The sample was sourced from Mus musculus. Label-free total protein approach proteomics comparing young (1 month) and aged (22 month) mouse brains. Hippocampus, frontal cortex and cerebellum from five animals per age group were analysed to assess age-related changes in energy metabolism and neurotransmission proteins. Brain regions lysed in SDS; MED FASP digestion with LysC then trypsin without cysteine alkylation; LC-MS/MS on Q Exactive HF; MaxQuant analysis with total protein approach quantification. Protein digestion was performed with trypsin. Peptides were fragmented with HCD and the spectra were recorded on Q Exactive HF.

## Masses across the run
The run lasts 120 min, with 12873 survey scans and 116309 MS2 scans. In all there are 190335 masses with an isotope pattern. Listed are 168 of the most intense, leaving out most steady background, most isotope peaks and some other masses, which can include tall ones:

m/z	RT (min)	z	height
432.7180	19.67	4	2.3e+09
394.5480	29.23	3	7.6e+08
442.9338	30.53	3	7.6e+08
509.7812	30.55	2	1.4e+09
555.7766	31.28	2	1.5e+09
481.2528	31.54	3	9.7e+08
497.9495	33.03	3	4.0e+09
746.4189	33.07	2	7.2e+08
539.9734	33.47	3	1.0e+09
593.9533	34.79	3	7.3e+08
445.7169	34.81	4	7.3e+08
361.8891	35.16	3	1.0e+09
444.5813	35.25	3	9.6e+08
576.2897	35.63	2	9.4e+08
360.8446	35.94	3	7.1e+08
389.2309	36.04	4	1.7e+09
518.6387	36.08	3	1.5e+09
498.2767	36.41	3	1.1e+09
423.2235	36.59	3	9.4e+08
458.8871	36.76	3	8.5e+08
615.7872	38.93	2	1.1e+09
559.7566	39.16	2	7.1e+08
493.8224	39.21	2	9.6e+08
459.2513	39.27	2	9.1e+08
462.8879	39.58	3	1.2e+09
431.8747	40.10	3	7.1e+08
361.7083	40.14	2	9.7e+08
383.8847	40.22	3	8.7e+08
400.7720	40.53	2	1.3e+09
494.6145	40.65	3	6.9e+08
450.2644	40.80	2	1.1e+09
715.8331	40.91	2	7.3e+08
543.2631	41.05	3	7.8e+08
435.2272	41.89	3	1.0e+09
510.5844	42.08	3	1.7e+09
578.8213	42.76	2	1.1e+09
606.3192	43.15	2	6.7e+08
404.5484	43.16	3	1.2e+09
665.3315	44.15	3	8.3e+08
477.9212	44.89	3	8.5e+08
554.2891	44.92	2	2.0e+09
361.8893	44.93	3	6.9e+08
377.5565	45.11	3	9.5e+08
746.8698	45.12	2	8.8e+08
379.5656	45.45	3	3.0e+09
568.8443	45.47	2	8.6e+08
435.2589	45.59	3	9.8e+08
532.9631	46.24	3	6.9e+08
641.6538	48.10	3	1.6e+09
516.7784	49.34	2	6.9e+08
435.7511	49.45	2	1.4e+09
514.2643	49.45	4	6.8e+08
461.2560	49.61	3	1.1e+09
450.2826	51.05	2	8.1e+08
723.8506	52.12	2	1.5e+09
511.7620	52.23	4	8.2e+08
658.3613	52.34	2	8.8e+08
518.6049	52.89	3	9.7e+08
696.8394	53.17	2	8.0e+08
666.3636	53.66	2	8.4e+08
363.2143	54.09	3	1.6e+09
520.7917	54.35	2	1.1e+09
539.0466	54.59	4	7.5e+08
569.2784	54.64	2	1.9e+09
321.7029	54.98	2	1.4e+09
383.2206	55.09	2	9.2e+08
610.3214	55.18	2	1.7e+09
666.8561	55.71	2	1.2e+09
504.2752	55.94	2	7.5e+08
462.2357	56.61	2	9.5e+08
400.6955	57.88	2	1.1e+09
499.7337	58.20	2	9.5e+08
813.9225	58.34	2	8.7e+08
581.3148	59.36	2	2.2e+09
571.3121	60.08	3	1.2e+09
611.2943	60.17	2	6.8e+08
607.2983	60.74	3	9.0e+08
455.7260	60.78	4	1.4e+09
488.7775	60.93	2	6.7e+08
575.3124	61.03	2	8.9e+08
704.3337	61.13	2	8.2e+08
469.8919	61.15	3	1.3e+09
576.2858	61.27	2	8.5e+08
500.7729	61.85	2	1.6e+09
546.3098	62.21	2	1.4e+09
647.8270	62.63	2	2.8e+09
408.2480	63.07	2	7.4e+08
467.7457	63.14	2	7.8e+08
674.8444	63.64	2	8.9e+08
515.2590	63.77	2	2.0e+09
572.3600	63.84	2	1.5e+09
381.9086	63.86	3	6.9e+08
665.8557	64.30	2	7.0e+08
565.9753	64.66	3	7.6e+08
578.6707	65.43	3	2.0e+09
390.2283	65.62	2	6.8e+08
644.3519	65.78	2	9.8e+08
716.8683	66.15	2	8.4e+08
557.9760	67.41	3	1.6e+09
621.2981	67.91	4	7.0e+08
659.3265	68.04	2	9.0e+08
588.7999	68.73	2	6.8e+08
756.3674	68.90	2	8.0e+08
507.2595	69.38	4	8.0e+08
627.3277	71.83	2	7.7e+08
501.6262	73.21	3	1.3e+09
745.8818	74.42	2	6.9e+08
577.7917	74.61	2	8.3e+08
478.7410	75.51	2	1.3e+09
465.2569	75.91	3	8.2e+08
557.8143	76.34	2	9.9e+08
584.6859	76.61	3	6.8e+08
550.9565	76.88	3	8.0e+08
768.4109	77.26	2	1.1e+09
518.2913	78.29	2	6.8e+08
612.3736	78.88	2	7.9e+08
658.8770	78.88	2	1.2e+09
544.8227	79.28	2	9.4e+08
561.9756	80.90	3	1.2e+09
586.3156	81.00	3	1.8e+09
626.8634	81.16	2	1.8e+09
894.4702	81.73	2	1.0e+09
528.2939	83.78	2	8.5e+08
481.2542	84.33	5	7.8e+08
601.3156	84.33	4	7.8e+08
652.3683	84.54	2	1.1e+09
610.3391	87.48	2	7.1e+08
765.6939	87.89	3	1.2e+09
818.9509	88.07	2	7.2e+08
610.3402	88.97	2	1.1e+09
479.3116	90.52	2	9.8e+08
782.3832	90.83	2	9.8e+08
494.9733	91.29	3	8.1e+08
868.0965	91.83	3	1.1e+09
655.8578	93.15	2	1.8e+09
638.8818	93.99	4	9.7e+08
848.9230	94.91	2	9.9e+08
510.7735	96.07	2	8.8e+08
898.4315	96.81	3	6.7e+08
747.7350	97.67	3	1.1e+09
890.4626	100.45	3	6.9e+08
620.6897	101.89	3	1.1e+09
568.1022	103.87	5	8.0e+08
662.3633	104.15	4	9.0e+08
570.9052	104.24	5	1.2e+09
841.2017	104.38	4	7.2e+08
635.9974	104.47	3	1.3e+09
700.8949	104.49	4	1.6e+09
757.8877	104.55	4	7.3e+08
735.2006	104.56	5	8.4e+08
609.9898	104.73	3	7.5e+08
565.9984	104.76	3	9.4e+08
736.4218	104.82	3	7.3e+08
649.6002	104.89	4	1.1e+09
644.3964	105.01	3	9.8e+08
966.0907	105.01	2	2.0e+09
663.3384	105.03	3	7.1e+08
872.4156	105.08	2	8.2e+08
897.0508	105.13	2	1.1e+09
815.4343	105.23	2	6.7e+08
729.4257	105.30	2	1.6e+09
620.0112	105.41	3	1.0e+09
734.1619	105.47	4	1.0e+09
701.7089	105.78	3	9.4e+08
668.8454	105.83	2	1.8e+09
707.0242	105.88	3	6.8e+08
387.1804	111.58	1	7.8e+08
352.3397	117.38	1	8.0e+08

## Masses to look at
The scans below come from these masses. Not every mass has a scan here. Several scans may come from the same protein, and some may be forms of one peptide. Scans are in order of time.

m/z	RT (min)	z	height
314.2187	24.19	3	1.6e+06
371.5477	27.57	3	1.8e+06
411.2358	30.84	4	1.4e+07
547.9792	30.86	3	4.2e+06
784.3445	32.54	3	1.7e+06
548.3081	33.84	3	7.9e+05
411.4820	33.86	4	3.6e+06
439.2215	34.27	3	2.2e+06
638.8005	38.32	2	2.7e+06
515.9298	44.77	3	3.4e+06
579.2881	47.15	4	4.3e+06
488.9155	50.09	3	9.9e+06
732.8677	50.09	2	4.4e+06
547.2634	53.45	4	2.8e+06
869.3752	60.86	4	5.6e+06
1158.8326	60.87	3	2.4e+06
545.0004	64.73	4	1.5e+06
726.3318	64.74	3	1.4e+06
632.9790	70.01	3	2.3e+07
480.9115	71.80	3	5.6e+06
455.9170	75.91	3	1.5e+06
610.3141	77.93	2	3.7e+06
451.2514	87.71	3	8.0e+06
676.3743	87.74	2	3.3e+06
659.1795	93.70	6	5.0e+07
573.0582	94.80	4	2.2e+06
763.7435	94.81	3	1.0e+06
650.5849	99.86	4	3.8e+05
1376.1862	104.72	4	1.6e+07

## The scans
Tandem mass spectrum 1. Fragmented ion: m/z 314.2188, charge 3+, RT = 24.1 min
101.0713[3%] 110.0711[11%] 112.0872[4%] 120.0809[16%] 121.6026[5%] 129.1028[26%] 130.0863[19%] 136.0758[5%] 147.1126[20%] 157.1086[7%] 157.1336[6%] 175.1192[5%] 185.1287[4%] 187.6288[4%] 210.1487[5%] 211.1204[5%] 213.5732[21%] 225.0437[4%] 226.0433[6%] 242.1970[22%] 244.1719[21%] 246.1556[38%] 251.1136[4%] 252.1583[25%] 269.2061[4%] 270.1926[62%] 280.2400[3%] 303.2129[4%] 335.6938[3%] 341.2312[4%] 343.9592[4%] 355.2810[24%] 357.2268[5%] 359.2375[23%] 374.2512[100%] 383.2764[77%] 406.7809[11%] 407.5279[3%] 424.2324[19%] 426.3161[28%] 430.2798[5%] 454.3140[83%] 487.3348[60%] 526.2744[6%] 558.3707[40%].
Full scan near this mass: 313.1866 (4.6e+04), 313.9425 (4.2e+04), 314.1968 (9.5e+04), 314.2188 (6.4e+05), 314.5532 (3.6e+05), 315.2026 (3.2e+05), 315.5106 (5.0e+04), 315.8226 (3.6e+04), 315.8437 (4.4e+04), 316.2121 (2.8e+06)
Identified fragments: 147.1126 [y1]; 303.2129 [y2]; 374.2512 [y3]; 187.6288 [y3²⁺]; 487.3348 [y4]; 244.1719 [y4²⁺]; 558.3707 [y5]; 270.1926 [b2]; 383.2764 [b3]; 454.3140 [b4]; 129.1028 [y1-H2O]; 130.0863 [y1-NH3]; 357.2268 [y3-NH3]; 242.1970 [a2]; 355.2810 [a3]; 426.3161 [a4]; 157.1336 [int(LA-CO)]; 185.1287 [int(LA)]; 341.2312 [int(LAR)]; 112.0872 [R-NH3 immonium]
Interpretation: RILALARK
P(correct): 0.99
Lower-ranked matches: n/a
Protein: Protein kinase C epsilon type (Prkce, P16054)

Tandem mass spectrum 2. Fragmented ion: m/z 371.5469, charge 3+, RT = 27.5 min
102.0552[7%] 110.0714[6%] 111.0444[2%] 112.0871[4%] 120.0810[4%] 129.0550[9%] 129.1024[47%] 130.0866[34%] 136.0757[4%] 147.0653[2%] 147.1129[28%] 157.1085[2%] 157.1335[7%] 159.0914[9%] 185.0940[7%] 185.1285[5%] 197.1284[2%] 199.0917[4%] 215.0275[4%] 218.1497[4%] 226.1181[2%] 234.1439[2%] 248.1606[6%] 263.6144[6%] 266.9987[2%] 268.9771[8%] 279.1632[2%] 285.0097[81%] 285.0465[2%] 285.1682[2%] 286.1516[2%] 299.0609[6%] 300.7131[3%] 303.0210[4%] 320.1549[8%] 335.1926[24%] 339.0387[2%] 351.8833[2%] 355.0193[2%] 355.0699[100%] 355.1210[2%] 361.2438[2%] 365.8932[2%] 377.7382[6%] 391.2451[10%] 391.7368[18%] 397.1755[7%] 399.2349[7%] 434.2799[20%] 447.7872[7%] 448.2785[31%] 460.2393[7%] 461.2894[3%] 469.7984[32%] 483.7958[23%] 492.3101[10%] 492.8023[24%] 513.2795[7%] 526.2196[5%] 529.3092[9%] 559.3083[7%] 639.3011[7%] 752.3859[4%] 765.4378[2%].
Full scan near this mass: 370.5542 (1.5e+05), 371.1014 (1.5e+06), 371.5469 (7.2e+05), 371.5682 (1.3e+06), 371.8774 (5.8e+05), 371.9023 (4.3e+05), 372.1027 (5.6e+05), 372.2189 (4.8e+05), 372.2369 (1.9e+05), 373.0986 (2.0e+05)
Identified fragments: 147.1129 [y1]; 248.1606 [y2]; 361.2438 [y3]; 397.1755 [b3]; 199.0917 [b3²⁺]; 526.2196 [b4]; 263.6144 [b4²⁺]; 639.3011 [b5]; 320.1549 [b5²⁺]; 752.3859 [b6]; 129.1024 [y1-H2O]; 130.0866 [y1-NH3]; 102.0552 [E immonium]; 110.0714 [H immonium]; 112.0871 [R-NH3 immonium]
Interpretation: RCHELIITK
P(correct): 0.99
Lower-ranked matches: n/a
Protein: Protein kinase C epsilon type (Prkce, P16054)

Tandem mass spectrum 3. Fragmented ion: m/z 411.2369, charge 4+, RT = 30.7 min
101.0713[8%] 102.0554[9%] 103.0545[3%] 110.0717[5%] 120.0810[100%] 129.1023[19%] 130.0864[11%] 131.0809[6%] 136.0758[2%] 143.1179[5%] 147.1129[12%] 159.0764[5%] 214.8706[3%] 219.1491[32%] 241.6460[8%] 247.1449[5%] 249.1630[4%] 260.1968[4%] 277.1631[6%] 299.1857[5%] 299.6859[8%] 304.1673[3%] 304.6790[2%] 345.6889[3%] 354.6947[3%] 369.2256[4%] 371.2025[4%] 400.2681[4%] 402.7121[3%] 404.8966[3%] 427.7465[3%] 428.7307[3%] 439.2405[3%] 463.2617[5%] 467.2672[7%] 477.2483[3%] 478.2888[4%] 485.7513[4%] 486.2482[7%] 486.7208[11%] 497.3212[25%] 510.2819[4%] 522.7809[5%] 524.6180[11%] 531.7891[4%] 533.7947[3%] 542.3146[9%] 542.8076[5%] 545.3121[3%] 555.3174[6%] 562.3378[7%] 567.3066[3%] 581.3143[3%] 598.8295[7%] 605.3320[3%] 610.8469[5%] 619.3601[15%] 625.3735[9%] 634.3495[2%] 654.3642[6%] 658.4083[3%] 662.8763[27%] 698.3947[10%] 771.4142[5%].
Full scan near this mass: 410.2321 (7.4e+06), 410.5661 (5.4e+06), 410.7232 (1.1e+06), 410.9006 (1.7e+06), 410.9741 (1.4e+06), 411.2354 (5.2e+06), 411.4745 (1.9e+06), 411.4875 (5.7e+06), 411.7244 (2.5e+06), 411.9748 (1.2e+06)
Identified fragments: 147.1129 [y1]; 400.2681 [y3]; 497.3212 [y4]; 249.1630 [y4²⁺]; 625.3735 [y5]; 562.3378 [y9²⁺]; 619.3601 [y10²⁺]; 662.8763 [y11²⁺]; 698.3947 [y12²⁺]; 247.1449 [b2]; 129.1023 [y1-H2O]; 130.0864 [y1-NH3]; 304.6790 [y5-NH3²⁺]; 610.8469 [y10-NH3²⁺]; 654.3642 [y11-NH3²⁺]; 219.1491 [a2]; 131.0809 [int(AS-CO)]; 159.0764 [int(AS)]; 101.0713 [Q immonium]; 120.0810 [F immonium]
Interpretation: FVASNQRTIQPPRK
P(correct): 0.99
Lower-ranked matches: n/a
Protein: a variant or close relative of Leukocyte surface antigen CD47 (Cd47, Q61735)
Likely also present: APRNAAEFQLRQGGK [z=4] - 439.2405 [b4]; 510.2819 [b5]; 545.3121 [y5]; 581.3143 [b6]

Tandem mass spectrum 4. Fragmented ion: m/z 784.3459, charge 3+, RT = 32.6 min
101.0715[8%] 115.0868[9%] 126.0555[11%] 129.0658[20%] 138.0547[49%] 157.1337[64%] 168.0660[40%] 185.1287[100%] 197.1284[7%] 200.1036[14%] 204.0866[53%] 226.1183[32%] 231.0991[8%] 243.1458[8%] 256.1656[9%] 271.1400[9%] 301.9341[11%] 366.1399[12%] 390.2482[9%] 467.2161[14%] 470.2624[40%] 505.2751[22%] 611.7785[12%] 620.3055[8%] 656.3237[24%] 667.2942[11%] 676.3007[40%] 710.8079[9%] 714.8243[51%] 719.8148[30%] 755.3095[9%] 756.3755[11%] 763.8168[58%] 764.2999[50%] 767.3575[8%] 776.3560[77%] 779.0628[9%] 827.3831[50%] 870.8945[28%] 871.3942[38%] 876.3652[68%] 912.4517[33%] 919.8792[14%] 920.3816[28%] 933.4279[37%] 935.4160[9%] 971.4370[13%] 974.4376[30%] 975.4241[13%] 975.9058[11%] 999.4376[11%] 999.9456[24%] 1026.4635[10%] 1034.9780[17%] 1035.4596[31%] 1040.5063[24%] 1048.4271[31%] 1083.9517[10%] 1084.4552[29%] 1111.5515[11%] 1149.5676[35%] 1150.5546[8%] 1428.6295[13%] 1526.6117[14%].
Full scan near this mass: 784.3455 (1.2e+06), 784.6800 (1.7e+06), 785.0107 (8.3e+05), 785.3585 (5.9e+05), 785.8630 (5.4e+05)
Identified fragments: 390.2482 [y3]; 505.2751 [y4]; 620.3055 [y5]; 933.4279 [y8]; 467.2161 [y8²⁺]; 1526.6117 [y14]; 763.8168 [y14²⁺]; 876.3652 [y16²⁺]; 919.8792 [y17²⁺]; 1048.4271 [y20²⁺]; 1083.9517 [y21²⁺]; 185.1287 [b2]; 256.1656 [b3]; 1428.6295 [y14-H3PO4]; 714.8243 [y14-H3PO4²⁺]; 755.3095 [y14-NH3²⁺]; 827.3831 [y16-H3PO4²⁺]; 870.8945 [y17-H3PO4²⁺]; 935.4160 [y18-H3PO4²⁺]; 975.9058 [y18-NH3²⁺]; 999.4376 [y20-H3PO4²⁺]; 1034.9780 [y21-H3PO4²⁺]; 157.1337 [a2]; 129.0658 [int(AG)]; 200.1036 [int(AAG)]; 226.1183 [int(PQ)]; 271.1400 [int(AAGA)]; 101.0715 [Q immonium]; 871.3942 [y17-H3PO4²⁺ 13C]; 920.3816 [y17²⁺ 13C]; 999.9456 [y20-H3PO4²⁺ 13C]
Interpretation: LAAGAESPQPASGNS[Phospho]PSEDDRSK
P(correct): 0.75
Lower-ranked matches: LAAGAESPQPAS[Phospho]GNSPSEDDRSK (0.15)
The doubt is over which residue is modified.
Protein: Protein kinase C epsilon type (Prkce, P16054)

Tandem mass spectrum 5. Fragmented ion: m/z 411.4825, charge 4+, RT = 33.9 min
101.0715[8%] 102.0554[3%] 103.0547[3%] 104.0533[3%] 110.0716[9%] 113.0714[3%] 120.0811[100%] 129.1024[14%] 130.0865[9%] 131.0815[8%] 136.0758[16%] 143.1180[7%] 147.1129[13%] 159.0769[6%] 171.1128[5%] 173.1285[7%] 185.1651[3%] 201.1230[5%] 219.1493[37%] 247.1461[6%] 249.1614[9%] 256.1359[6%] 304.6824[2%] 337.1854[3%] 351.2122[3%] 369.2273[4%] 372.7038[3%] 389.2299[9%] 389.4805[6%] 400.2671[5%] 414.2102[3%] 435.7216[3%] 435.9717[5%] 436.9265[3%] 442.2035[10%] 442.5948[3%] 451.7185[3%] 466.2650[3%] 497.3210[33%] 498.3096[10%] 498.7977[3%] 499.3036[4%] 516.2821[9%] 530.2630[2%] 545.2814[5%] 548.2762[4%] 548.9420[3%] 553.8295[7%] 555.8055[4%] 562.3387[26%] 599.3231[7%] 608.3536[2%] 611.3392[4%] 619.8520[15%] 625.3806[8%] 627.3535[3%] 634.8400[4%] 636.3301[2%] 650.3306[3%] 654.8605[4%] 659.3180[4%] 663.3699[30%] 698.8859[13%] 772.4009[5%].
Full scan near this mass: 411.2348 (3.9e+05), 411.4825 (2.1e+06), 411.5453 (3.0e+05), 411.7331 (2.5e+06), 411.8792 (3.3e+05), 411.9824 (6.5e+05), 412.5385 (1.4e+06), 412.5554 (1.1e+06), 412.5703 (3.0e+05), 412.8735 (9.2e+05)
Relative to scan 3, this peptide measures about 0.98 Da heavier. The peaks in common include that scan's b2, y1, y3, y4, y4²⁺, y5 and y9²⁺. Moved by the same mass, divided by the ion's charge: scan 3's y10²⁺ to 619.8520, y11²⁺ to 663.3699, y12²⁺ to 698.8859.
Identified fragments: 147.1129 [y1]; 400.2671 [y3]; 497.3210 [y4]; 249.1614 [y4²⁺]; 625.3806 [y5]; 498.3096 [y8²⁺]; 562.3387 [y9²⁺]; 619.8520 [y10²⁺]; 663.3699 [y11²⁺]; 698.8859 [y12²⁺]; 466.2650 [y12³⁺]; 247.1461 [b2]; 129.1024 [y1-H2O]; 130.0865 [y1-NH3]; 608.3536 [y5-NH3]; 304.6824 [y5-NH3²⁺]; 553.8295 [y9-NH3²⁺]; 611.3392 [y10-NH3²⁺]; 654.8605 [y11-NH3²⁺]; 219.1493 [a2]; 131.0815 [int(AS-CO)]; 143.1180 [int(VA-CO)]; 159.0769 [int(AS)]; 171.1128 [int(VA)]; 351.2122 [int(PPR)]; 101.0715 [Q immonium]; 120.0811 [F immonium]
Interpretation: FVASN[Deamidated]QRTIQPPRK
P(correct): 0.98
Lower-ranked matches: n/a
Protein: a variant or close relative of Leukocyte surface antigen CD47 (Cd47, Q61735)

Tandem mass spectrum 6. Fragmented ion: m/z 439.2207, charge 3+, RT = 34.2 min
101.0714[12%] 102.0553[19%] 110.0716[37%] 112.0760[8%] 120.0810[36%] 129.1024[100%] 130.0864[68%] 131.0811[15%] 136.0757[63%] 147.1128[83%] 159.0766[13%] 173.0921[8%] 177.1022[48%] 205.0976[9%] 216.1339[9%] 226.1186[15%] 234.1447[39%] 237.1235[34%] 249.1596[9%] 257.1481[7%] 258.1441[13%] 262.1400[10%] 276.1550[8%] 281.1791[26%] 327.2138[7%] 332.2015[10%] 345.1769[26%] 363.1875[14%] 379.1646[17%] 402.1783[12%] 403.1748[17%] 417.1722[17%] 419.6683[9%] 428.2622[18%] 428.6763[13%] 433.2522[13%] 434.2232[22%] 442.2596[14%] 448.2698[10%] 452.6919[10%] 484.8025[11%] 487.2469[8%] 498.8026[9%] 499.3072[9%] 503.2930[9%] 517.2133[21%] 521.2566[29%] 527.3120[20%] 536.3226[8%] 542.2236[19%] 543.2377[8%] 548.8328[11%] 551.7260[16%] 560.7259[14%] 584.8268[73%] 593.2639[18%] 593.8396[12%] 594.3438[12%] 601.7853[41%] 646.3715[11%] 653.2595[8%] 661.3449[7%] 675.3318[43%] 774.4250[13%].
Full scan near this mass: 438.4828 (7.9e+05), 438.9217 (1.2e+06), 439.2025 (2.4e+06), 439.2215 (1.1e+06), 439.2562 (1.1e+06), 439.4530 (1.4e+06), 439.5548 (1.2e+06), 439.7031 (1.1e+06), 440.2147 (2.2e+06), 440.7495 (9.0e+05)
Identified fragments: 147.1128 [y1]; 276.1550 [y2]; 379.1646 [y3]; 542.2236 [y4]; 601.7853 [y10²⁺]; 327.2138 [b3]; 646.3715 [b6]; 774.4250 [b7]; 129.1024 [y1-H2O]; 130.0864 [y1-NH3]; 258.1441 [y2-H2O]; 653.2595 [y5-NH3]; 101.0714 [Q immonium]; 102.0553 [E immonium]; 136.0757 [Y immonium]
Interpretation: LGRVYGQYCEK
P(correct): 0.99
Lower-ranked matches: n/a
Protein: Integrin beta-8 (Itgb8, Q0VBD0)
Likely also present: TYHMYHAESISAESK [z=4] - 234.1447 [y2]; 363.1875 [y3]; 402.1783 [b3]; 434.2232 [y4]; 521.2566 [y5]

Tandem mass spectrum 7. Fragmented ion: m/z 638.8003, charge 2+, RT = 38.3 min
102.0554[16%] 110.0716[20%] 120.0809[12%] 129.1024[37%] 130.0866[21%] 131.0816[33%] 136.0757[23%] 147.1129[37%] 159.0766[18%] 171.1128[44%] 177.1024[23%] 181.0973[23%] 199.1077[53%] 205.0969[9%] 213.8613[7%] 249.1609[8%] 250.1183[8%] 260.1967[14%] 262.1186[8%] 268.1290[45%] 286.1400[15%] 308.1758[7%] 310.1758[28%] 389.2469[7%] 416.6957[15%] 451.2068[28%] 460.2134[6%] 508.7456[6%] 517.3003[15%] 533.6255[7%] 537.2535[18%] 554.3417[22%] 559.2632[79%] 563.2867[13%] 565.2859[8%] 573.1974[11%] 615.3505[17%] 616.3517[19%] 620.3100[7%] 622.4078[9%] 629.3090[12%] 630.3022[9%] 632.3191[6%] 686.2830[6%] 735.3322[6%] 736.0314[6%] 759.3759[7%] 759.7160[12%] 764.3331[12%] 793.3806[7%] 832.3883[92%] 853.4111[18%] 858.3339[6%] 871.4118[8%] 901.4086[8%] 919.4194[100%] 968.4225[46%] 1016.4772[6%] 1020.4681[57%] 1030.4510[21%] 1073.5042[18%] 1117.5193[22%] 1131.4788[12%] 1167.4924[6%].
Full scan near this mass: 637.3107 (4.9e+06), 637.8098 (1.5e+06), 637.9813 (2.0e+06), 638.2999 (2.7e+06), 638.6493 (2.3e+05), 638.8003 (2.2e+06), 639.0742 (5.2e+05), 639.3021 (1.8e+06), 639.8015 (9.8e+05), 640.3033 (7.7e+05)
Identified fragments: 147.1129 [y1]; 260.1967 [y2]; 517.3003 [y4]; 632.3191 [y5]; 735.3322 [y6]; 832.3883 [y7]; 416.6957 [y7²⁺]; 919.4194 [y8]; 460.2134 [y8²⁺]; 1020.4681 [y9]; 1117.5193 [y10]; 559.2632 [y10²⁺]; 159.0766 [b2]; 129.1024 [y1-H2O]; 130.0866 [y1-NH3]; 901.4086 [y8-H2O]; 451.2068 [y8-H2O²⁺]; 131.0816 [a2]; 171.1128 [int(PT-CO)]; 181.0973 [int(PT-H2O)]; 199.1077 [int(PT)]; 268.1290 [int(PTS-H2O)]; 286.1400 [int(PTS)]; 573.1974 [int(PCDQE)]; 686.2830 [int(PCDQEL)]; 102.0554 [E immonium]
Interpretation: SAPTSPCDQELK picked at isotope +1
P(correct): 0.99
Lower-ranked matches: n/a
Protein: Protein kinase C epsilon type (Prkce, P16054)

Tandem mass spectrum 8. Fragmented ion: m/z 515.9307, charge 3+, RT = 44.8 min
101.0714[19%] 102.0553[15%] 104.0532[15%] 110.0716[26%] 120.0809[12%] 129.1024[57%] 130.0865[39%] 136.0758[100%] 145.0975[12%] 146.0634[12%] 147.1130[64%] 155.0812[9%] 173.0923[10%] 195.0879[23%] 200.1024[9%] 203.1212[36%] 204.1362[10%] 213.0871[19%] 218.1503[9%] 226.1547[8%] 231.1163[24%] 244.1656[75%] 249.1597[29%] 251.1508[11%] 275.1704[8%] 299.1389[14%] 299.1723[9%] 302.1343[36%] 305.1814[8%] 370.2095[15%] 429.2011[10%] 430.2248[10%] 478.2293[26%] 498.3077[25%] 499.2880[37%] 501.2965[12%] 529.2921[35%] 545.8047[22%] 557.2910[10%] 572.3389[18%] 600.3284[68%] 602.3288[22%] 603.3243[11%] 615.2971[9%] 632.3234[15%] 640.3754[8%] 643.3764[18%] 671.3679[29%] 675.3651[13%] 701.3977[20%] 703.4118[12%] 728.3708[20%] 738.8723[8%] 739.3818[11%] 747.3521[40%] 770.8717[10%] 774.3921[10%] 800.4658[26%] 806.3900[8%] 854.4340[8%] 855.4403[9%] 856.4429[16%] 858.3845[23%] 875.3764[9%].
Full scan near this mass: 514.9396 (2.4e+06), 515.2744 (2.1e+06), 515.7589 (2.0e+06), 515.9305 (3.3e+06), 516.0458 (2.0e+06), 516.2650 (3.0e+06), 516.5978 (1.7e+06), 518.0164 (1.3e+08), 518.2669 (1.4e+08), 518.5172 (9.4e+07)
Identified fragments: 147.1130 [y1]; 632.3234 [y6]; 747.3521 [y7]; 430.2248 [b4]; 529.2921 [b5]; 600.3284 [b6]; 671.3679 [b7]; 129.1024 [y1-H2O]; 130.0865 [y1-NH3]; 557.2910 [y5-H2O]; 615.2971 [y6-NH3]; 858.3845 [y8-NH3]; 429.2011 [y8-H2O²⁺]; 501.2965 [a5]; 370.2095 [int(VAAQ)]; 101.0714 [Q immonium]; 102.0553 [E immonium]
Interpretation: RLGCVAAQN[Deamidated]GEDAIK
P(correct): 0.80
Lower-ranked matches: something else (0.20)
Protein: Protein kinase C epsilon type (Prkce, P16054), if the peptide is right

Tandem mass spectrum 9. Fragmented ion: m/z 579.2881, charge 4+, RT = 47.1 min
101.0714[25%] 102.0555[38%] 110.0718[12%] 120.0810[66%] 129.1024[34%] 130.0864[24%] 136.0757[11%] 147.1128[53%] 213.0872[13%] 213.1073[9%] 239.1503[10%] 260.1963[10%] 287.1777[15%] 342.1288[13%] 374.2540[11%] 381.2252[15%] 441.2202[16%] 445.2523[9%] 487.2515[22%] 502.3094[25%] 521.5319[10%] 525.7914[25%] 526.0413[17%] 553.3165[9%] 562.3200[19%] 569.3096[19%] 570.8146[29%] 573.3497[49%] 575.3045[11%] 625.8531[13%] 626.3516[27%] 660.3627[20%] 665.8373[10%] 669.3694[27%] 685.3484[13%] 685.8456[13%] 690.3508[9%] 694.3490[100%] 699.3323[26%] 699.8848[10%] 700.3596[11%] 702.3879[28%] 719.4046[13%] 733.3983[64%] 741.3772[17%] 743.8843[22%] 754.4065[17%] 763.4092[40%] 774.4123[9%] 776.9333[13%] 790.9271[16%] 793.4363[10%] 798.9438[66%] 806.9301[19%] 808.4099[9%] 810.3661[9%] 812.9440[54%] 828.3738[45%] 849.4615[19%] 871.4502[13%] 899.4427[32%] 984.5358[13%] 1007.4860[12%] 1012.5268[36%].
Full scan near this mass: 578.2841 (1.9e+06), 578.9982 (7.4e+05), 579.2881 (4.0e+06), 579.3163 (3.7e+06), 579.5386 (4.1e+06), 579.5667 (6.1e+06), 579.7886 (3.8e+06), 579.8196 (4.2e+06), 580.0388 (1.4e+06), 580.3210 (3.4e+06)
Identified fragments: 147.1128 [y1]; 381.2252 [y3]; 665.8373 [y11²⁺]; 694.3490 [y12²⁺]; 743.8843 [y13²⁺]; 808.4099 [y14²⁺]; 487.2515 [b4]; 699.3323 [b6]; 828.3738 [b7]; 129.1024 [y1-H2O]; 130.0864 [y1-NH3]; 685.3484 [y12-H2O²⁺]; 239.1503 [b2-H2O]; 120.0810 [b2-H2O²⁺]; 810.3661 [b7-H2O]; 342.1288 [int(PDE)]; 101.0714 [Q immonium]; 102.0555 [E immonium]; 110.0718 [H immonium]; 685.8456 [y12-H2O²⁺ 13C]
Interpretation: KQETPDEVGSQRFSVNMPHK
P(correct): 0.90
Lower-ranked matches: n/a
Protein: Protein kinase C epsilon type (Prkce, P16054)
Likely also present: VDVRPATRQNLSQFEAQARK [z=4] - 374.2540 [y3]; 502.3094 [y4]; 573.3497 [y5]; 702.3879 [y6]; 849.4615 [y7]

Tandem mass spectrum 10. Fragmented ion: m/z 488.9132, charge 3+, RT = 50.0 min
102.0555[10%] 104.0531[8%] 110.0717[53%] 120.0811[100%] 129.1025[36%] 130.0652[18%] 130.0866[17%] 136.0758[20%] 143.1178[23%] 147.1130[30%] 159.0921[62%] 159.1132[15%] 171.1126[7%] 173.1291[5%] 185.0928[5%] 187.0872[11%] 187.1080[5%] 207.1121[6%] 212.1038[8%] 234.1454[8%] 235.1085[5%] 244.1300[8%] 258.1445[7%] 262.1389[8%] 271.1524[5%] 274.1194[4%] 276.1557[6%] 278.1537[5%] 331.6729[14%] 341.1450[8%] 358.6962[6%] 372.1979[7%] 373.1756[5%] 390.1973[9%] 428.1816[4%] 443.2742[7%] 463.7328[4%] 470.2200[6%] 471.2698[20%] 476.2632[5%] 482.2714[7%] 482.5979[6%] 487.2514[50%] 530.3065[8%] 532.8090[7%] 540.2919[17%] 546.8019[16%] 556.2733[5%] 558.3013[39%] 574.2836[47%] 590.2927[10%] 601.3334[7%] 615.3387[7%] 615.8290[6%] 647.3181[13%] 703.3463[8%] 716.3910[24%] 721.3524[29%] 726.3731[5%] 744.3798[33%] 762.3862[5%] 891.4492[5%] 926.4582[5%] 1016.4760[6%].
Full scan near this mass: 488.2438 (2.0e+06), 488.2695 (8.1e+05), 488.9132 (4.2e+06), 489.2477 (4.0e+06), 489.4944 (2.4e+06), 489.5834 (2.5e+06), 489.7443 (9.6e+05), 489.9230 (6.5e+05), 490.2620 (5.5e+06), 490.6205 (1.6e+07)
Identified fragments: 147.1130 [y1]; 276.1557 [y2]; 390.1973 [y3]; 487.2514 [y4]; 244.1300 [y4²⁺]; 574.2836 [y5]; 721.3524 [y6]; 271.1524 [b2]; 372.1979 [b3]; 471.2698 [b4]; 558.3013 [b5]; 744.3798 [b6]; 891.4492 [b7]; 129.1025 [y1-H2O]; 130.0866 [y1-NH3]; 258.1445 [y2-H2O]; 373.1756 [y3-NH3]; 187.0872 [y3-NH3²⁺]; 470.2200 [y4-NH3]; 556.2733 [y5-H2O]; 703.3463 [y6-H2O]; 540.2919 [b5-H2O]; 726.3731 [b6-H2O]; 443.2742 [a4]; 530.3065 [a5]; 159.1132 [int(VS-CO)]; 185.0928 [int(SP)]; 187.1080 [int(VS)]; 207.1121 [int(FS-CO)]; 212.1038 [int(PN)]; 235.1085 [int(FS)]; 274.1194 [int(SW)]; 341.1450 [int(PNE)]; 428.1816 [int(SPNE)]; 102.0555 [E immonium]; 120.0811 [F immonium]; 159.0921 [W immonium]
Interpretation: NRTVSWFSPNEK
P(correct): 0.99
Lower-ranked matches: n/a
Protein: Leukocyte surface antigen CD47 (Cd47, Q61735)

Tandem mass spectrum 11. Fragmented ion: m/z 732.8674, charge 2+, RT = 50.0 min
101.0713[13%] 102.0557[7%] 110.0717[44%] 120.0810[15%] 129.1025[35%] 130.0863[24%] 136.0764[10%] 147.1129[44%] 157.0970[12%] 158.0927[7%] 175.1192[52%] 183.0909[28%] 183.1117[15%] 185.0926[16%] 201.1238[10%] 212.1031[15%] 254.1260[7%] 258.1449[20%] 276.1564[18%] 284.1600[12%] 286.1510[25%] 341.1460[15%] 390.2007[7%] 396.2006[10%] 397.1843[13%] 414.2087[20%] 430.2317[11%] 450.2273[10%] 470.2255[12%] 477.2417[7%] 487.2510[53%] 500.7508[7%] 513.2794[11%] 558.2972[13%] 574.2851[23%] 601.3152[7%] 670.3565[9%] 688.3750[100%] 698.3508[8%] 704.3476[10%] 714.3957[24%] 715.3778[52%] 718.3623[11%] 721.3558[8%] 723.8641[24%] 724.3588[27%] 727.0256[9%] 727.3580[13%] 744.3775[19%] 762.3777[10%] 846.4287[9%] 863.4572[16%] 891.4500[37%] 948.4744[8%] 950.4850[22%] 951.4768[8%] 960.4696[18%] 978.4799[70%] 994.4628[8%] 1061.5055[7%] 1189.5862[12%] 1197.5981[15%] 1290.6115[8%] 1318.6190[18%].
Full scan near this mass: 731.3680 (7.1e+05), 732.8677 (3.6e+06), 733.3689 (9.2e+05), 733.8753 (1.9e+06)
The same neutral mass as scan 10, at another charge and at about the same time. Shared peaks include scan 10's b6, b7, y1, y2, y3, y4, y5 and y6.
Identified fragments: 147.1129 [y1]; 276.1564 [y2]; 390.2007 [y3]; 487.2510 [y4]; 574.2851 [y5]; 721.3558 [y6]; 994.4628 [y8]; 558.2972 [b5]; 744.3775 [b6]; 891.4500 [b7]; 978.4799 [b8]; 1189.5862 [b10]; 1318.6190 [b11]; 129.1025 [y1-H2O]; 130.0863 [y1-NH3]; 258.1449 [y2-H2O]; 470.2255 [y4-NH3]; 254.1260 [b2-NH3]; 727.3580 [b6-NH3]; 960.4696 [b8-H2O]; 863.4572 [a7]; 950.4850 [a8]; 723.8641 [parent-H2O²⁺]; 724.3588 [parent-NH3²⁺]; 341.1460 [int(PNE)]; 102.0557 [E immonium]; 120.0810 [F immonium]
Interpretation: NRTVSWFSPNEK
P(correct): 0.99
Lower-ranked matches: n/a
Protein: Leukocyte surface antigen CD47 (Cd47, Q61735)

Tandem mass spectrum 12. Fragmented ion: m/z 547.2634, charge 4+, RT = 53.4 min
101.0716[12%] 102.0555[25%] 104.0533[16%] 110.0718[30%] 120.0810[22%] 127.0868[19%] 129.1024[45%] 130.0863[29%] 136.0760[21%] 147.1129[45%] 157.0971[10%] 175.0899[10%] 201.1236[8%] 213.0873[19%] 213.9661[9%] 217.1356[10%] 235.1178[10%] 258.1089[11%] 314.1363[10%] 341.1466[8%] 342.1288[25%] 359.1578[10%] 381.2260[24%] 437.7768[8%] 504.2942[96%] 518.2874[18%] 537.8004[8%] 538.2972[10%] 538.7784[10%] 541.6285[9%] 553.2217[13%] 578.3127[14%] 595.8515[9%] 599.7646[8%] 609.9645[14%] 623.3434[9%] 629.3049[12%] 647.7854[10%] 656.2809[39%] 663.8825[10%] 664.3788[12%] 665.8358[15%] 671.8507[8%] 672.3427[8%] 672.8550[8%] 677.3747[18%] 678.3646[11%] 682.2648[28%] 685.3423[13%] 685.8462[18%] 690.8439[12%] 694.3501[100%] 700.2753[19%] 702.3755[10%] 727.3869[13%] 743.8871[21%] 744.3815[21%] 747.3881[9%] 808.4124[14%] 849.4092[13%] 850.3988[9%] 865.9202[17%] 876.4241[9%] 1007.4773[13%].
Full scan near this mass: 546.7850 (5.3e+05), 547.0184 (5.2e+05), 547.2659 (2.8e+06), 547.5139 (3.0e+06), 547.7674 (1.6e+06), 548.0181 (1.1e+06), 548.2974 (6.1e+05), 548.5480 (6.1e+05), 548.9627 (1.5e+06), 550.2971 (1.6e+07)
Relative to scan 9, this peptide measures about 128.10 Da lighter. The peaks in common include that scan's y1, y3, y11²⁺, y12²⁺, y13²⁺ and y14²⁺. Shifted by that mass: that scan's b4 to 359.1578 (b3 here), b7 to 700.2753 (b6 here).
Identified fragments: 147.1129 [y1]; 381.2260 [y3]; 665.8358 [y11²⁺]; 694.3501 [y12²⁺]; 743.8871 [y13²⁺]; 808.4124 [y14²⁺]; 865.9202 [y15²⁺]; 609.9645 [y16³⁺]; 258.1089 [b2]; 359.1578 [b3]; 700.2753 [b6]; 129.1024 [y1-H2O]; 130.0863 [y1-NH3]; 685.3423 [y12-H2O²⁺]; 685.8462 [y12-NH3²⁺]; 341.1466 [b3-H2O]; 342.1288 [b3-NH3]; 553.2217 [b5-H2O]; 682.2648 [b6-H2O]; 101.0716 [a1]; 157.0971 [int(VG)]; 213.0873 [int(PD)]; 235.1178 [int(PH)]; 314.1363 [int(TPD)]; 102.0555 [E immonium]; 104.0533 [M immonium]; 110.0718 [H immonium]; 120.0810 [F immonium]
Interpretation: QETPDEVGSQRFSVNMPHK
P(correct): 0.99
Lower-ranked matches: n/a
Protein: Protein kinase C epsilon type (Prkce, P16054)

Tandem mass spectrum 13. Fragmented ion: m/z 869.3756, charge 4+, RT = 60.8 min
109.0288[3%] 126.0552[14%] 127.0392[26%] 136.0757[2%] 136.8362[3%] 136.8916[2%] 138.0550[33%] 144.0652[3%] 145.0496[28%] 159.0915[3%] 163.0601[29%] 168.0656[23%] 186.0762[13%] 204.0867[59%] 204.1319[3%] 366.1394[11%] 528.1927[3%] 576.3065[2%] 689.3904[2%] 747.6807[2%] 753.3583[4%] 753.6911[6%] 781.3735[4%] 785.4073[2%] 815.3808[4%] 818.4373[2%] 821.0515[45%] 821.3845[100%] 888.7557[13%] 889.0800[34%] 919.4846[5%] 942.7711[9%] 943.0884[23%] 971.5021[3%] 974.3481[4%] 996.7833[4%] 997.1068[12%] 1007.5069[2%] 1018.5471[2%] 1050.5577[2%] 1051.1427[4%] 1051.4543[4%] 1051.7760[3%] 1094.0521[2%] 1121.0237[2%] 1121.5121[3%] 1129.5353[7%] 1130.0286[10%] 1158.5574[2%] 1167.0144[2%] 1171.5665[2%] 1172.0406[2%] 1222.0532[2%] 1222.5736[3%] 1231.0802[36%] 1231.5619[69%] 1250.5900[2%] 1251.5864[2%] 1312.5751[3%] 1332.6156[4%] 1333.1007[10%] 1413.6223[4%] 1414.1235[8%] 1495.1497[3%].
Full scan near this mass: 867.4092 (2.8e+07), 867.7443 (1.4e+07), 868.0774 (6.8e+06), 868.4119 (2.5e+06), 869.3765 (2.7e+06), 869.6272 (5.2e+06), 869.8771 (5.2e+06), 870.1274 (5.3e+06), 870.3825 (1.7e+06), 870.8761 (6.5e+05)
Identified fragments: 204.1319 [y2]; 576.3065 [y5]; 689.3904 [y6]; 818.4373 [y7]; 919.4846 [y8]; 1018.5471 [y9]; 1250.5900 [y11]; 138.0550 [HexNAc fragment oxonium]; 144.0652 [HexNAc fragment oxonium]; 168.0656 [HexNAc-2H2O oxonium]; 186.0762 [HexNAc-H2O oxonium]; 204.0867 [HexNAc oxonium]; 366.1394 [HexHexNAc oxonium]; 528.1927 [Hex2HexNAc oxonium]; 753.3583 [Y0³⁺]; 821.0515 [Y1³⁺]; 888.7557 [Y2³⁺]; 942.7711 [Y3³⁺]; 996.7833 [Y4³⁺]; 1129.5353 [Y0²⁺]; 1231.0802 [Y1²⁺]; 1332.6156 [Y2²⁺]; 1413.6223 [Y3²⁺]; 136.0757 [Y immonium]; 753.6911 [Y0³⁺ 13C]; 821.3845 [Y1³⁺ 13C]; 1130.0286 [Y0²⁺ 13C]; 1251.5864 [y11 13C]; 1414.1235 [Y3²⁺ 13C]
Interpretation: RDAMVGN[Glycan:HexNAc2Hex5]YTCEVTELSREGK
P(correct): 0.90
Lower-ranked matches: n/a
Protein: Leukocyte surface antigen CD47 (Cd47, Q61735)

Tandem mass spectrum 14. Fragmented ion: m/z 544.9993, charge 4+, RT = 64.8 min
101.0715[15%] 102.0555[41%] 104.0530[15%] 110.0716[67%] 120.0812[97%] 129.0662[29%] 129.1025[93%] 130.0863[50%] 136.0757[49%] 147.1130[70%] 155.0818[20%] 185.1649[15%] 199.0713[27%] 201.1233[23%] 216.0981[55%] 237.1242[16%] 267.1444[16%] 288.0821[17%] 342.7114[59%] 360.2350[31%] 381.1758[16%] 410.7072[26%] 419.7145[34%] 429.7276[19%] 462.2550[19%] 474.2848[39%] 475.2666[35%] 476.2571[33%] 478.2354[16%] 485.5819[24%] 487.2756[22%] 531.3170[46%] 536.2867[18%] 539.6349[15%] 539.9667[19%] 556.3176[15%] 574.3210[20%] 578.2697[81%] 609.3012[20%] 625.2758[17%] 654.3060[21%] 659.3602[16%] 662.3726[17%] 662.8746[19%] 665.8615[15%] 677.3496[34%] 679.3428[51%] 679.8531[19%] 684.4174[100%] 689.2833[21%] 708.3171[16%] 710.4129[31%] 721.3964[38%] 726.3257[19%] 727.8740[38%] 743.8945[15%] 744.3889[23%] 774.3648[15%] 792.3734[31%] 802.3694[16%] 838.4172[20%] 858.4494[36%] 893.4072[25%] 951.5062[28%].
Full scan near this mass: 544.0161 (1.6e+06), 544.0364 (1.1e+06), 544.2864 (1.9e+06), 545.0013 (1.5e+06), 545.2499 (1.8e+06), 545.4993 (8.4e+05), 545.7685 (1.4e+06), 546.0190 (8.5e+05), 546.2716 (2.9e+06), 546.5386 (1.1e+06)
Identified fragments: 147.1130 [y1]; 360.2350 [y3]; 475.2666 [y4]; 578.2697 [y5]; 677.3496 [y6]; 792.3734 [y7]; 893.4072 [y8]; 216.0981 [b2]; 129.1025 [y1-H2O]; 130.0863 [y1-NH3]; 774.3648 [y7-H2O]; 199.0713 [b2-NH3]; 726.3257 [parent³⁺]; 102.0555 [E immonium]; 110.0716 [H immonium]; 120.0812 [F immonium]
Interpretation: TNSPAWHDEFVTDVCN[Deamidated]GRK
P(correct): 0.85
Lower-ranked matches: something else (0.15)
Protein: Protein kinase C epsilon type (Prkce, P16054)

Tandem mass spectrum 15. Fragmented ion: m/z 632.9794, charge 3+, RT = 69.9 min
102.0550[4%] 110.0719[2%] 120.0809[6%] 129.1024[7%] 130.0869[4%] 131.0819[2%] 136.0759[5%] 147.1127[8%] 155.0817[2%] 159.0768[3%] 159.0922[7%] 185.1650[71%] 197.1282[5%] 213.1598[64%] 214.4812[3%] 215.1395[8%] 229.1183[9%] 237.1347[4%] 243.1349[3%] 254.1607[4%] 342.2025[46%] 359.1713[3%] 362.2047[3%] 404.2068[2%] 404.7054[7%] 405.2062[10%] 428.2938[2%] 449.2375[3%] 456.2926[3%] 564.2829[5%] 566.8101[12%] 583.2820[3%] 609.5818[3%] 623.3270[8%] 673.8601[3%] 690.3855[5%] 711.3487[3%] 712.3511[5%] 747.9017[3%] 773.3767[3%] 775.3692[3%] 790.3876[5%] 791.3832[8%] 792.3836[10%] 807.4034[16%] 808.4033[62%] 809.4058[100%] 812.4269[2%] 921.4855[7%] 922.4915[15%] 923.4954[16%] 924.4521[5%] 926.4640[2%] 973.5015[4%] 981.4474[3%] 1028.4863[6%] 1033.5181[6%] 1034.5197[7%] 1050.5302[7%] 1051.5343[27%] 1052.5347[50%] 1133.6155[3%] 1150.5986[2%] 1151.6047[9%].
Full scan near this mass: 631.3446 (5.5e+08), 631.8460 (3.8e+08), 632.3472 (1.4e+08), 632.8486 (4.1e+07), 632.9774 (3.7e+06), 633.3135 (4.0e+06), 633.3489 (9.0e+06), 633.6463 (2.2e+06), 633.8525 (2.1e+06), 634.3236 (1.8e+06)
Identified fragments: 147.1127 [y1]; 690.3855 [y6]; 973.5015 [y9]; 254.1607 [b2]; 623.3270 [b6]; 809.4058 [b7]; 405.2062 [b7²⁺]; 981.4474 [b9]; 129.1024 [y1-H2O]; 130.0869 [y1-NH3]; 237.1347 [b2-NH3]; 792.3836 [b7-NH3]; 102.0550 [E immonium]; 120.0809 [F immonium]; 159.0922 [W immonium]
Interpretation: RPGPSQWDGPEGPEFLK
P(correct): 0.90
Lower-ranked matches: n/a
Protein: FLYWCH-type zinc finger-containing protein 1 (Flywch1, Q8CI03)

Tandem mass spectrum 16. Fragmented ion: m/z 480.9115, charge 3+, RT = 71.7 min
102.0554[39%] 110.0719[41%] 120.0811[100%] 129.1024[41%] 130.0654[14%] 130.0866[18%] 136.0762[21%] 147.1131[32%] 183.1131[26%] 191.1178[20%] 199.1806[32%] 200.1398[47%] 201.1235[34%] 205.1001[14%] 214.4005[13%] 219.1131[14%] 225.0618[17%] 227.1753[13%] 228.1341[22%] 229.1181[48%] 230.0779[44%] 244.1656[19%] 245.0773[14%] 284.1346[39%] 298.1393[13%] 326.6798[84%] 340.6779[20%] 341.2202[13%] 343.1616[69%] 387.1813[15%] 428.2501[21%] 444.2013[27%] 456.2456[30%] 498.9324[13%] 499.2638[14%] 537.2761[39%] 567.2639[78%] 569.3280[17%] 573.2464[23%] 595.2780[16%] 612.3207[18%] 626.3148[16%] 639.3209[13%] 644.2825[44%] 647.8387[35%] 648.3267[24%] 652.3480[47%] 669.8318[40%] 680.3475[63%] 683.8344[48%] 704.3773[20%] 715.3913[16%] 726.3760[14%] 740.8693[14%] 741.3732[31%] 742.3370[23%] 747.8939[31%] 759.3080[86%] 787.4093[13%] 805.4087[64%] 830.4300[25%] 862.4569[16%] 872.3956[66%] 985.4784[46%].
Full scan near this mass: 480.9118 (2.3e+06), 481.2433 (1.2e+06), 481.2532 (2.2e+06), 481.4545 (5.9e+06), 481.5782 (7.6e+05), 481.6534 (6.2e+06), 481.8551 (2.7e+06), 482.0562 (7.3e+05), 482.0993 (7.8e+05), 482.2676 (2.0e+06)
Identified fragments: 147.1131 [y1]; 387.1813 [y3]; 444.2013 [y4]; 573.2464 [y5]; 644.2825 [y6]; 759.3080 [y7]; 872.3956 [y8]; 985.4784 [y9]; 229.1181 [b2]; 343.1616 [b3]; 456.2456 [b4]; 569.3280 [b5]; 129.1024 [y1-H2O]; 130.0866 [y1-NH3]; 201.1235 [a2]; 428.2501 [a4]; 341.2202 [int(NIL)]; 102.0554 [E immonium]; 110.0719 [H immonium]
Interpretation: LDNILLDAEGHCK
P(correct): 0.99
Lower-ranked matches: n/a
Protein: Protein kinase C epsilon type (Prkce, P16054)

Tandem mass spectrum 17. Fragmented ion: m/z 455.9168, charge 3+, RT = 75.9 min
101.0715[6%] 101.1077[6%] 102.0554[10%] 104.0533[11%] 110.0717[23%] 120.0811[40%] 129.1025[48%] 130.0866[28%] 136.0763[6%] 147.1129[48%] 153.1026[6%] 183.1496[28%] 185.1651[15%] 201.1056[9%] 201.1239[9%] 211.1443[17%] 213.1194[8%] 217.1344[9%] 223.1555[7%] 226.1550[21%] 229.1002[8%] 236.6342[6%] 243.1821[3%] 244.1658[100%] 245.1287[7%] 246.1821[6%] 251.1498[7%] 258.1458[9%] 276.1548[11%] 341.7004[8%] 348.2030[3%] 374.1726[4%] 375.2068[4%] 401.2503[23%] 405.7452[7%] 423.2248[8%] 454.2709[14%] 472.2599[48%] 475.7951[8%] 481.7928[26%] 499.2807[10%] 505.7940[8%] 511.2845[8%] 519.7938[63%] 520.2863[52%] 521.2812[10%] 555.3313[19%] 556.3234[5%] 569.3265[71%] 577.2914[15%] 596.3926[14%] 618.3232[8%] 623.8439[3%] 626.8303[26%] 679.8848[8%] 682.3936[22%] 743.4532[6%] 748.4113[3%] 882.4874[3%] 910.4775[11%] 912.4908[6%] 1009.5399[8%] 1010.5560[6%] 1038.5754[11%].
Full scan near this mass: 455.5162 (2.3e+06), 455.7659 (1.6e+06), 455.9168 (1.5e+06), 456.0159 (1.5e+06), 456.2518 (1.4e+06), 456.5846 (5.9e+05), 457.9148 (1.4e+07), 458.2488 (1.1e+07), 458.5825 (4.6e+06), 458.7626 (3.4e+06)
Identified fragments: 147.1129 [y1]; 276.1548 [y2]; 423.2248 [y3]; 520.2863 [y4]; 577.2914 [y9²⁺]; 626.8303 [y10²⁺]; 596.3926 [b5]; 743.4532 [b6]; 472.2599 [b8²⁺]; 129.1025 [y1-H2O]; 130.0866 [y1-NH3]; 258.1458 [y2-H2O]; 618.3232 [y10-NH3²⁺]; 226.1550 [b4-NH3²⁺]; 185.1651 [a2]; 374.1726 [int(PFE)]; 101.0715 [Q immonium]; 101.1077 [K immonium]; 102.0554 [E immonium]; 120.0811 [F immonium]
Interpretation: LVRVQFCPFEK
P(correct): 0.99
Lower-ranked matches: n/a
Protein: Large ribosomal subunit protein mL53 (Mrpl53, Q9D1H8)

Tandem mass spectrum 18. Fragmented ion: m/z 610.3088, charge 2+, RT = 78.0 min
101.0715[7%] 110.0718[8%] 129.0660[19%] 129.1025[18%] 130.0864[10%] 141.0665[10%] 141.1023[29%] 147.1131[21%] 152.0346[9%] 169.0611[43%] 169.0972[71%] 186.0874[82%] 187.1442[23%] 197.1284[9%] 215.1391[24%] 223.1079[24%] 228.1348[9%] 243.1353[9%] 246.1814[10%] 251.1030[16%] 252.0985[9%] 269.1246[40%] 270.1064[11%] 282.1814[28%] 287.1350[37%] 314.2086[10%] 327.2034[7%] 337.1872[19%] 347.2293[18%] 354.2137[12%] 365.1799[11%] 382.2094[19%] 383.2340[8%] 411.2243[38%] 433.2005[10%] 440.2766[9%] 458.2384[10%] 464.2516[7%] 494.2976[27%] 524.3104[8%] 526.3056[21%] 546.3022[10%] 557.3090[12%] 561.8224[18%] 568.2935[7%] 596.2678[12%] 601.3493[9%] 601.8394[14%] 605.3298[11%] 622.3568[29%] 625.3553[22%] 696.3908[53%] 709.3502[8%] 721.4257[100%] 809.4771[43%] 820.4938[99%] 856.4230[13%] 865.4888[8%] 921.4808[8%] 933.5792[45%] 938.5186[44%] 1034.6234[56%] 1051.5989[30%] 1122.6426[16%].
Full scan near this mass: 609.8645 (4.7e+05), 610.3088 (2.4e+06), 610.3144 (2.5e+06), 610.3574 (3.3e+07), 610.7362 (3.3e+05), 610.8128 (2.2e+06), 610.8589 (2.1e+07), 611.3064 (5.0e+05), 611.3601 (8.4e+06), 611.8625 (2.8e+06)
Identified fragments: 147.1131 [y1]; 433.2005 [y4]; 596.2678 [y5]; 709.3502 [y6]; 856.4230 [y7]; 251.1030 [b2]; 129.1025 [y1-H2O]; 130.0864 [y1-NH3]; 223.1079 [a2]
Interpretation: SYIFIYDGNK
P(correct): 0.90
Lower-ranked matches: n/a
Protein: Leukocyte surface antigen CD47 (Cd47, Q61735)
Likely also present: GQTLVVQFTVK [z=2] - 186.0874 [b2]; 246.1814 [y2]; 287.1350 [b3]; 347.2293 [y3]; 494.2976 [y4]; 622.3568 [y5]; 721.4257 [y6]; 820.4938 [y7]; 933.5792 [y8]; 1034.6234 [y9]

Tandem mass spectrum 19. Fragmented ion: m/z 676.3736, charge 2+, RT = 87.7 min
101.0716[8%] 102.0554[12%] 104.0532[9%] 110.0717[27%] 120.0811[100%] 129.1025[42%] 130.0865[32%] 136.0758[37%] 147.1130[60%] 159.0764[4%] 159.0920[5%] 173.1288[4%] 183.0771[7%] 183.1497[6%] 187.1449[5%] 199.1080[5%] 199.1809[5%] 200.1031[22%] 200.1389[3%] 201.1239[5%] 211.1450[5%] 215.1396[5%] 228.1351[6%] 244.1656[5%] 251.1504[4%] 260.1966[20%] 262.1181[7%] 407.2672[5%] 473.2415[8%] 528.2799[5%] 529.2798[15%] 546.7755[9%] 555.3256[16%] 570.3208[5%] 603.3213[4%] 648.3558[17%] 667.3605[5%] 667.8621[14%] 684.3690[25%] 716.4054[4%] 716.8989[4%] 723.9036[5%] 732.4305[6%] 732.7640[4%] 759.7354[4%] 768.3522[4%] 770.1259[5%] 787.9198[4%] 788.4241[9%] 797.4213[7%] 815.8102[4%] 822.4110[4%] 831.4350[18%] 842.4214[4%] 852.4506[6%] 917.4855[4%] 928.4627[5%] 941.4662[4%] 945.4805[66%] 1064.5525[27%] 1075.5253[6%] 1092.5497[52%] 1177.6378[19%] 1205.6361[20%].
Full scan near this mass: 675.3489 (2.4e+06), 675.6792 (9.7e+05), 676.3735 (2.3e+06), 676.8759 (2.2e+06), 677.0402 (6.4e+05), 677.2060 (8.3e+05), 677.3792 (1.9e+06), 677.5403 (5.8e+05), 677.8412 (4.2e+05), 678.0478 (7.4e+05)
Identified fragments: 147.1130 [y1]; 260.1966 [y2]; 407.2672 [y3]; 797.4213 [y6]; 555.3256 [b5]; 684.3690 [b6]; 831.4350 [b7]; 945.4805 [b8]; 473.2415 [b8²⁺]; 1092.5497 [b9]; 546.7755 [b9²⁺]; 1205.6361 [b10]; 603.3213 [b10²⁺]; 129.1025 [y1-H2O]; 130.0865 [y1-NH3]; 1064.5525 [y9-H2O]; 1177.6378 [y10-H2O]; 928.4627 [b8-NH3]; 1075.5253 [b9-NH3]; 917.4855 [a8]; 667.3605 [parent-H2O²⁺]; 667.8621 [parent-NH3²⁺]; 262.1181 [int(FN)]; 102.0554 [E immonium]; 120.0811 [F immonium]
Interpretation: RLGLDEFNFIK
P(correct): 0.99
Lower-ranked matches: n/a
Protein: Protein kinase C epsilon type (Prkce, P16054)

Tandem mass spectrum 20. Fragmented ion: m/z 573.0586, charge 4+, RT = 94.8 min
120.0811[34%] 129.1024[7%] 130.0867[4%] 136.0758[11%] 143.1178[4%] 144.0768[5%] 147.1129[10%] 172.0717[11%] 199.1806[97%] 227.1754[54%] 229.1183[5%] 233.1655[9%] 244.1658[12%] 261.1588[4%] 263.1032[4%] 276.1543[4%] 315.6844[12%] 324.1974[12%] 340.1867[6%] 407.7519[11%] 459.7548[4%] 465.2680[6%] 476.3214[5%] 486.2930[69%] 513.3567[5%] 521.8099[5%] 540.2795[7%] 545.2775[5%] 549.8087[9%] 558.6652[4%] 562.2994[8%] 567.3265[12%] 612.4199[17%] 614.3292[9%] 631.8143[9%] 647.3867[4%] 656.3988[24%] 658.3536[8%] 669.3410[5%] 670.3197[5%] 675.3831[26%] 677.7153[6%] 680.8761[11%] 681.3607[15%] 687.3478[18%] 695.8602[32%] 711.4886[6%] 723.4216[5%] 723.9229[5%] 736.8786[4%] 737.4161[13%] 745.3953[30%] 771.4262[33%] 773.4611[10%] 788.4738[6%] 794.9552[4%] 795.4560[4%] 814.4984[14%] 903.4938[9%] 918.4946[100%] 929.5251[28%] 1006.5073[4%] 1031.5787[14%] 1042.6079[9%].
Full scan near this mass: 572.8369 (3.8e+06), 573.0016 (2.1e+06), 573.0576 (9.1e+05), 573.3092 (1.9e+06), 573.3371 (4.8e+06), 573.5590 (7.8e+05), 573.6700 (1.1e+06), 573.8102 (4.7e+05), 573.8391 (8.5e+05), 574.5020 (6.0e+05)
Identified fragments: 147.1129 [y1]; 276.1543 [y2]; 549.8087 [y8²⁺]; 614.3292 [y9²⁺]; 695.8602 [y10²⁺]; 745.3953 [y11²⁺]; 540.2795 [b6]; 687.3478 [b7]; 129.1024 [y1-H2O]; 130.0867 [y1-NH3]; 736.8786 [y11-NH3²⁺]; 669.3410 [b7-H2O]; 670.3197 [b7-NH3]; 120.0811 [F immonium]; 136.0758 [Y immonium]
Interpretation: TPLGGNFLVYESFLYRREK
P(correct): 0.90
Lower-ranked matches: n/a
Protein: FLYWCH-type zinc finger-containing protein 1 (Flywch1, Q8CI03)
Likely also present: ILFDGIPLEK [z=2] - 227.1754 [b2]; 486.2930 [y4]; 656.3988 [y6]; 771.4262 [y7]; 918.4946 [y8]; 1031.5787 [y9]

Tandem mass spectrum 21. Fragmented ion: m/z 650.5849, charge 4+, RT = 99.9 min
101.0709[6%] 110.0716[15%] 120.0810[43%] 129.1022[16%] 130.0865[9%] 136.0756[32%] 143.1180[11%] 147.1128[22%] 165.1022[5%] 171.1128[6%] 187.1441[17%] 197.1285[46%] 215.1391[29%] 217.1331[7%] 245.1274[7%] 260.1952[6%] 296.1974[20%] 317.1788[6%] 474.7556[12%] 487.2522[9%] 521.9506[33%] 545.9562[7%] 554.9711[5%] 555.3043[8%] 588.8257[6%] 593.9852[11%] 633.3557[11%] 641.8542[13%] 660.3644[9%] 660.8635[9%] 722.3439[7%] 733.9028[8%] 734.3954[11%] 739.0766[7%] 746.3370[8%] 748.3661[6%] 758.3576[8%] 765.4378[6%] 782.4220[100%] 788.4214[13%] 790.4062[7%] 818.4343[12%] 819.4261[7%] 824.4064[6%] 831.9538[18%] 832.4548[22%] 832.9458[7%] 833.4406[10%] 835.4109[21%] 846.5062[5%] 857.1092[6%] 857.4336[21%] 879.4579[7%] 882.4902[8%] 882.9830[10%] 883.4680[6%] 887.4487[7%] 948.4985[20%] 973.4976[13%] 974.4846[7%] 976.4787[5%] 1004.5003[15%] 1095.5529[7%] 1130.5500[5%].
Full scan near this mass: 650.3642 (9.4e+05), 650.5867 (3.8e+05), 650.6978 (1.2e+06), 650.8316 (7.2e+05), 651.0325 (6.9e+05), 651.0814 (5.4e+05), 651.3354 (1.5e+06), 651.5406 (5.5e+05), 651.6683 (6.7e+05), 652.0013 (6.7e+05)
Identified fragments: none
Interpretation: unidentified

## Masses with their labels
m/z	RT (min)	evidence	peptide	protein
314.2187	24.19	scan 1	RILALARK	Prkce
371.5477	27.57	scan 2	RCHELIITK	Prkce
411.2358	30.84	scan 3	FVASNQRTIQPPRK	a variant or close relative of Cd47
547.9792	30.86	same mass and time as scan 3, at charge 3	FVASNQRTIQPPRK	a variant or close relative of Cd47
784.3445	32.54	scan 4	LAAGAESPQPASGNS[Phospho]PSEDDRSK (site uncertain)	Prkce
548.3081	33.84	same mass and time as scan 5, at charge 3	FVASN[Deamidated]QRTIQPPRK	a variant or close relative of Cd47
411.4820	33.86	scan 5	FVASN[Deamidated]QRTIQPPRK	a variant or close relative of Cd47
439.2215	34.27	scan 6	LGRVYGQYCEK	Itgb8
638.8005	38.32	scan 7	SAPTSPCDQELK picked at isotope +1	Prkce
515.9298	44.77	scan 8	RLGCVAAQN[Deamidated]GEDAIK (uncertain)	Prkce, if the peptide is right
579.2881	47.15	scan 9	KQETPDEVGSQRFSVNMPHK	Prkce
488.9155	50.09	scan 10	NRTVSWFSPNEK	Cd47
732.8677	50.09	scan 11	NRTVSWFSPNEK	Cd47
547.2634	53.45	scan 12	QETPDEVGSQRFSVNMPHK	Prkce
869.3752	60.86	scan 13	RDAMVGN[Glycan:HexNAc2Hex5]YTCEVTELSREGK	Cd47
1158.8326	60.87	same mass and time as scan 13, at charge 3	RDAMVGN[Glycan:HexNAc2Hex5]YTCEVTELSREGK	Cd47
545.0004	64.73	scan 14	TNSPAWHDEFVTDVCN[Deamidated]GRK	Prkce
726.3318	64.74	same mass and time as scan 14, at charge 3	TNSPAWHDEFVTDVCN[Deamidated]GRK	Prkce
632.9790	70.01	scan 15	RPGPSQWDGPEGPEFLK	Flywch1
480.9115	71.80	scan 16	LDNILLDAEGHCK	Prkce
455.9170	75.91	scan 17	LVRVQFCPFEK	Mrpl53
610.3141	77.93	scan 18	SYIFIYDGNK	Cd47
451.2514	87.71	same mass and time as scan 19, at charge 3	RLGLDEFNFIK	Prkce
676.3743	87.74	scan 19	RLGLDEFNFIK	Prkce
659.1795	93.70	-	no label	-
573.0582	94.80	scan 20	TPLGGNFLVYESFLYRREK	Flywch1
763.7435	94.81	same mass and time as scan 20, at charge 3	TPLGGNFLVYESFLYRREK	Flywch1
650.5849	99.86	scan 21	no label	-
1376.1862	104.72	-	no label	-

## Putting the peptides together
- Scans 1, 2, 4, 7, 9, 12, 14, 16 and 19: 9 peptides of Protein kinase C epsilon type (Prkce, P16054). These scans cover residues 60-78, 211-219, 225-244, 323-357, 402-412, 458-465 and 535-547 of its 737 residues. Scan 8 may belong here too.
- Scans 3, 5, 10, 11, 13 and 18: 4 peptides of Leukocyte surface antigen CD47 (Cd47, Q61735) or of its close relatives.
- Scans 15 and 20: 2 peptides of FLYWCH-type zinc finger-containing protein 1 (Flywch1, Q8CI03). These scans cover residues 405-423 and 476-492 of its 673 residues.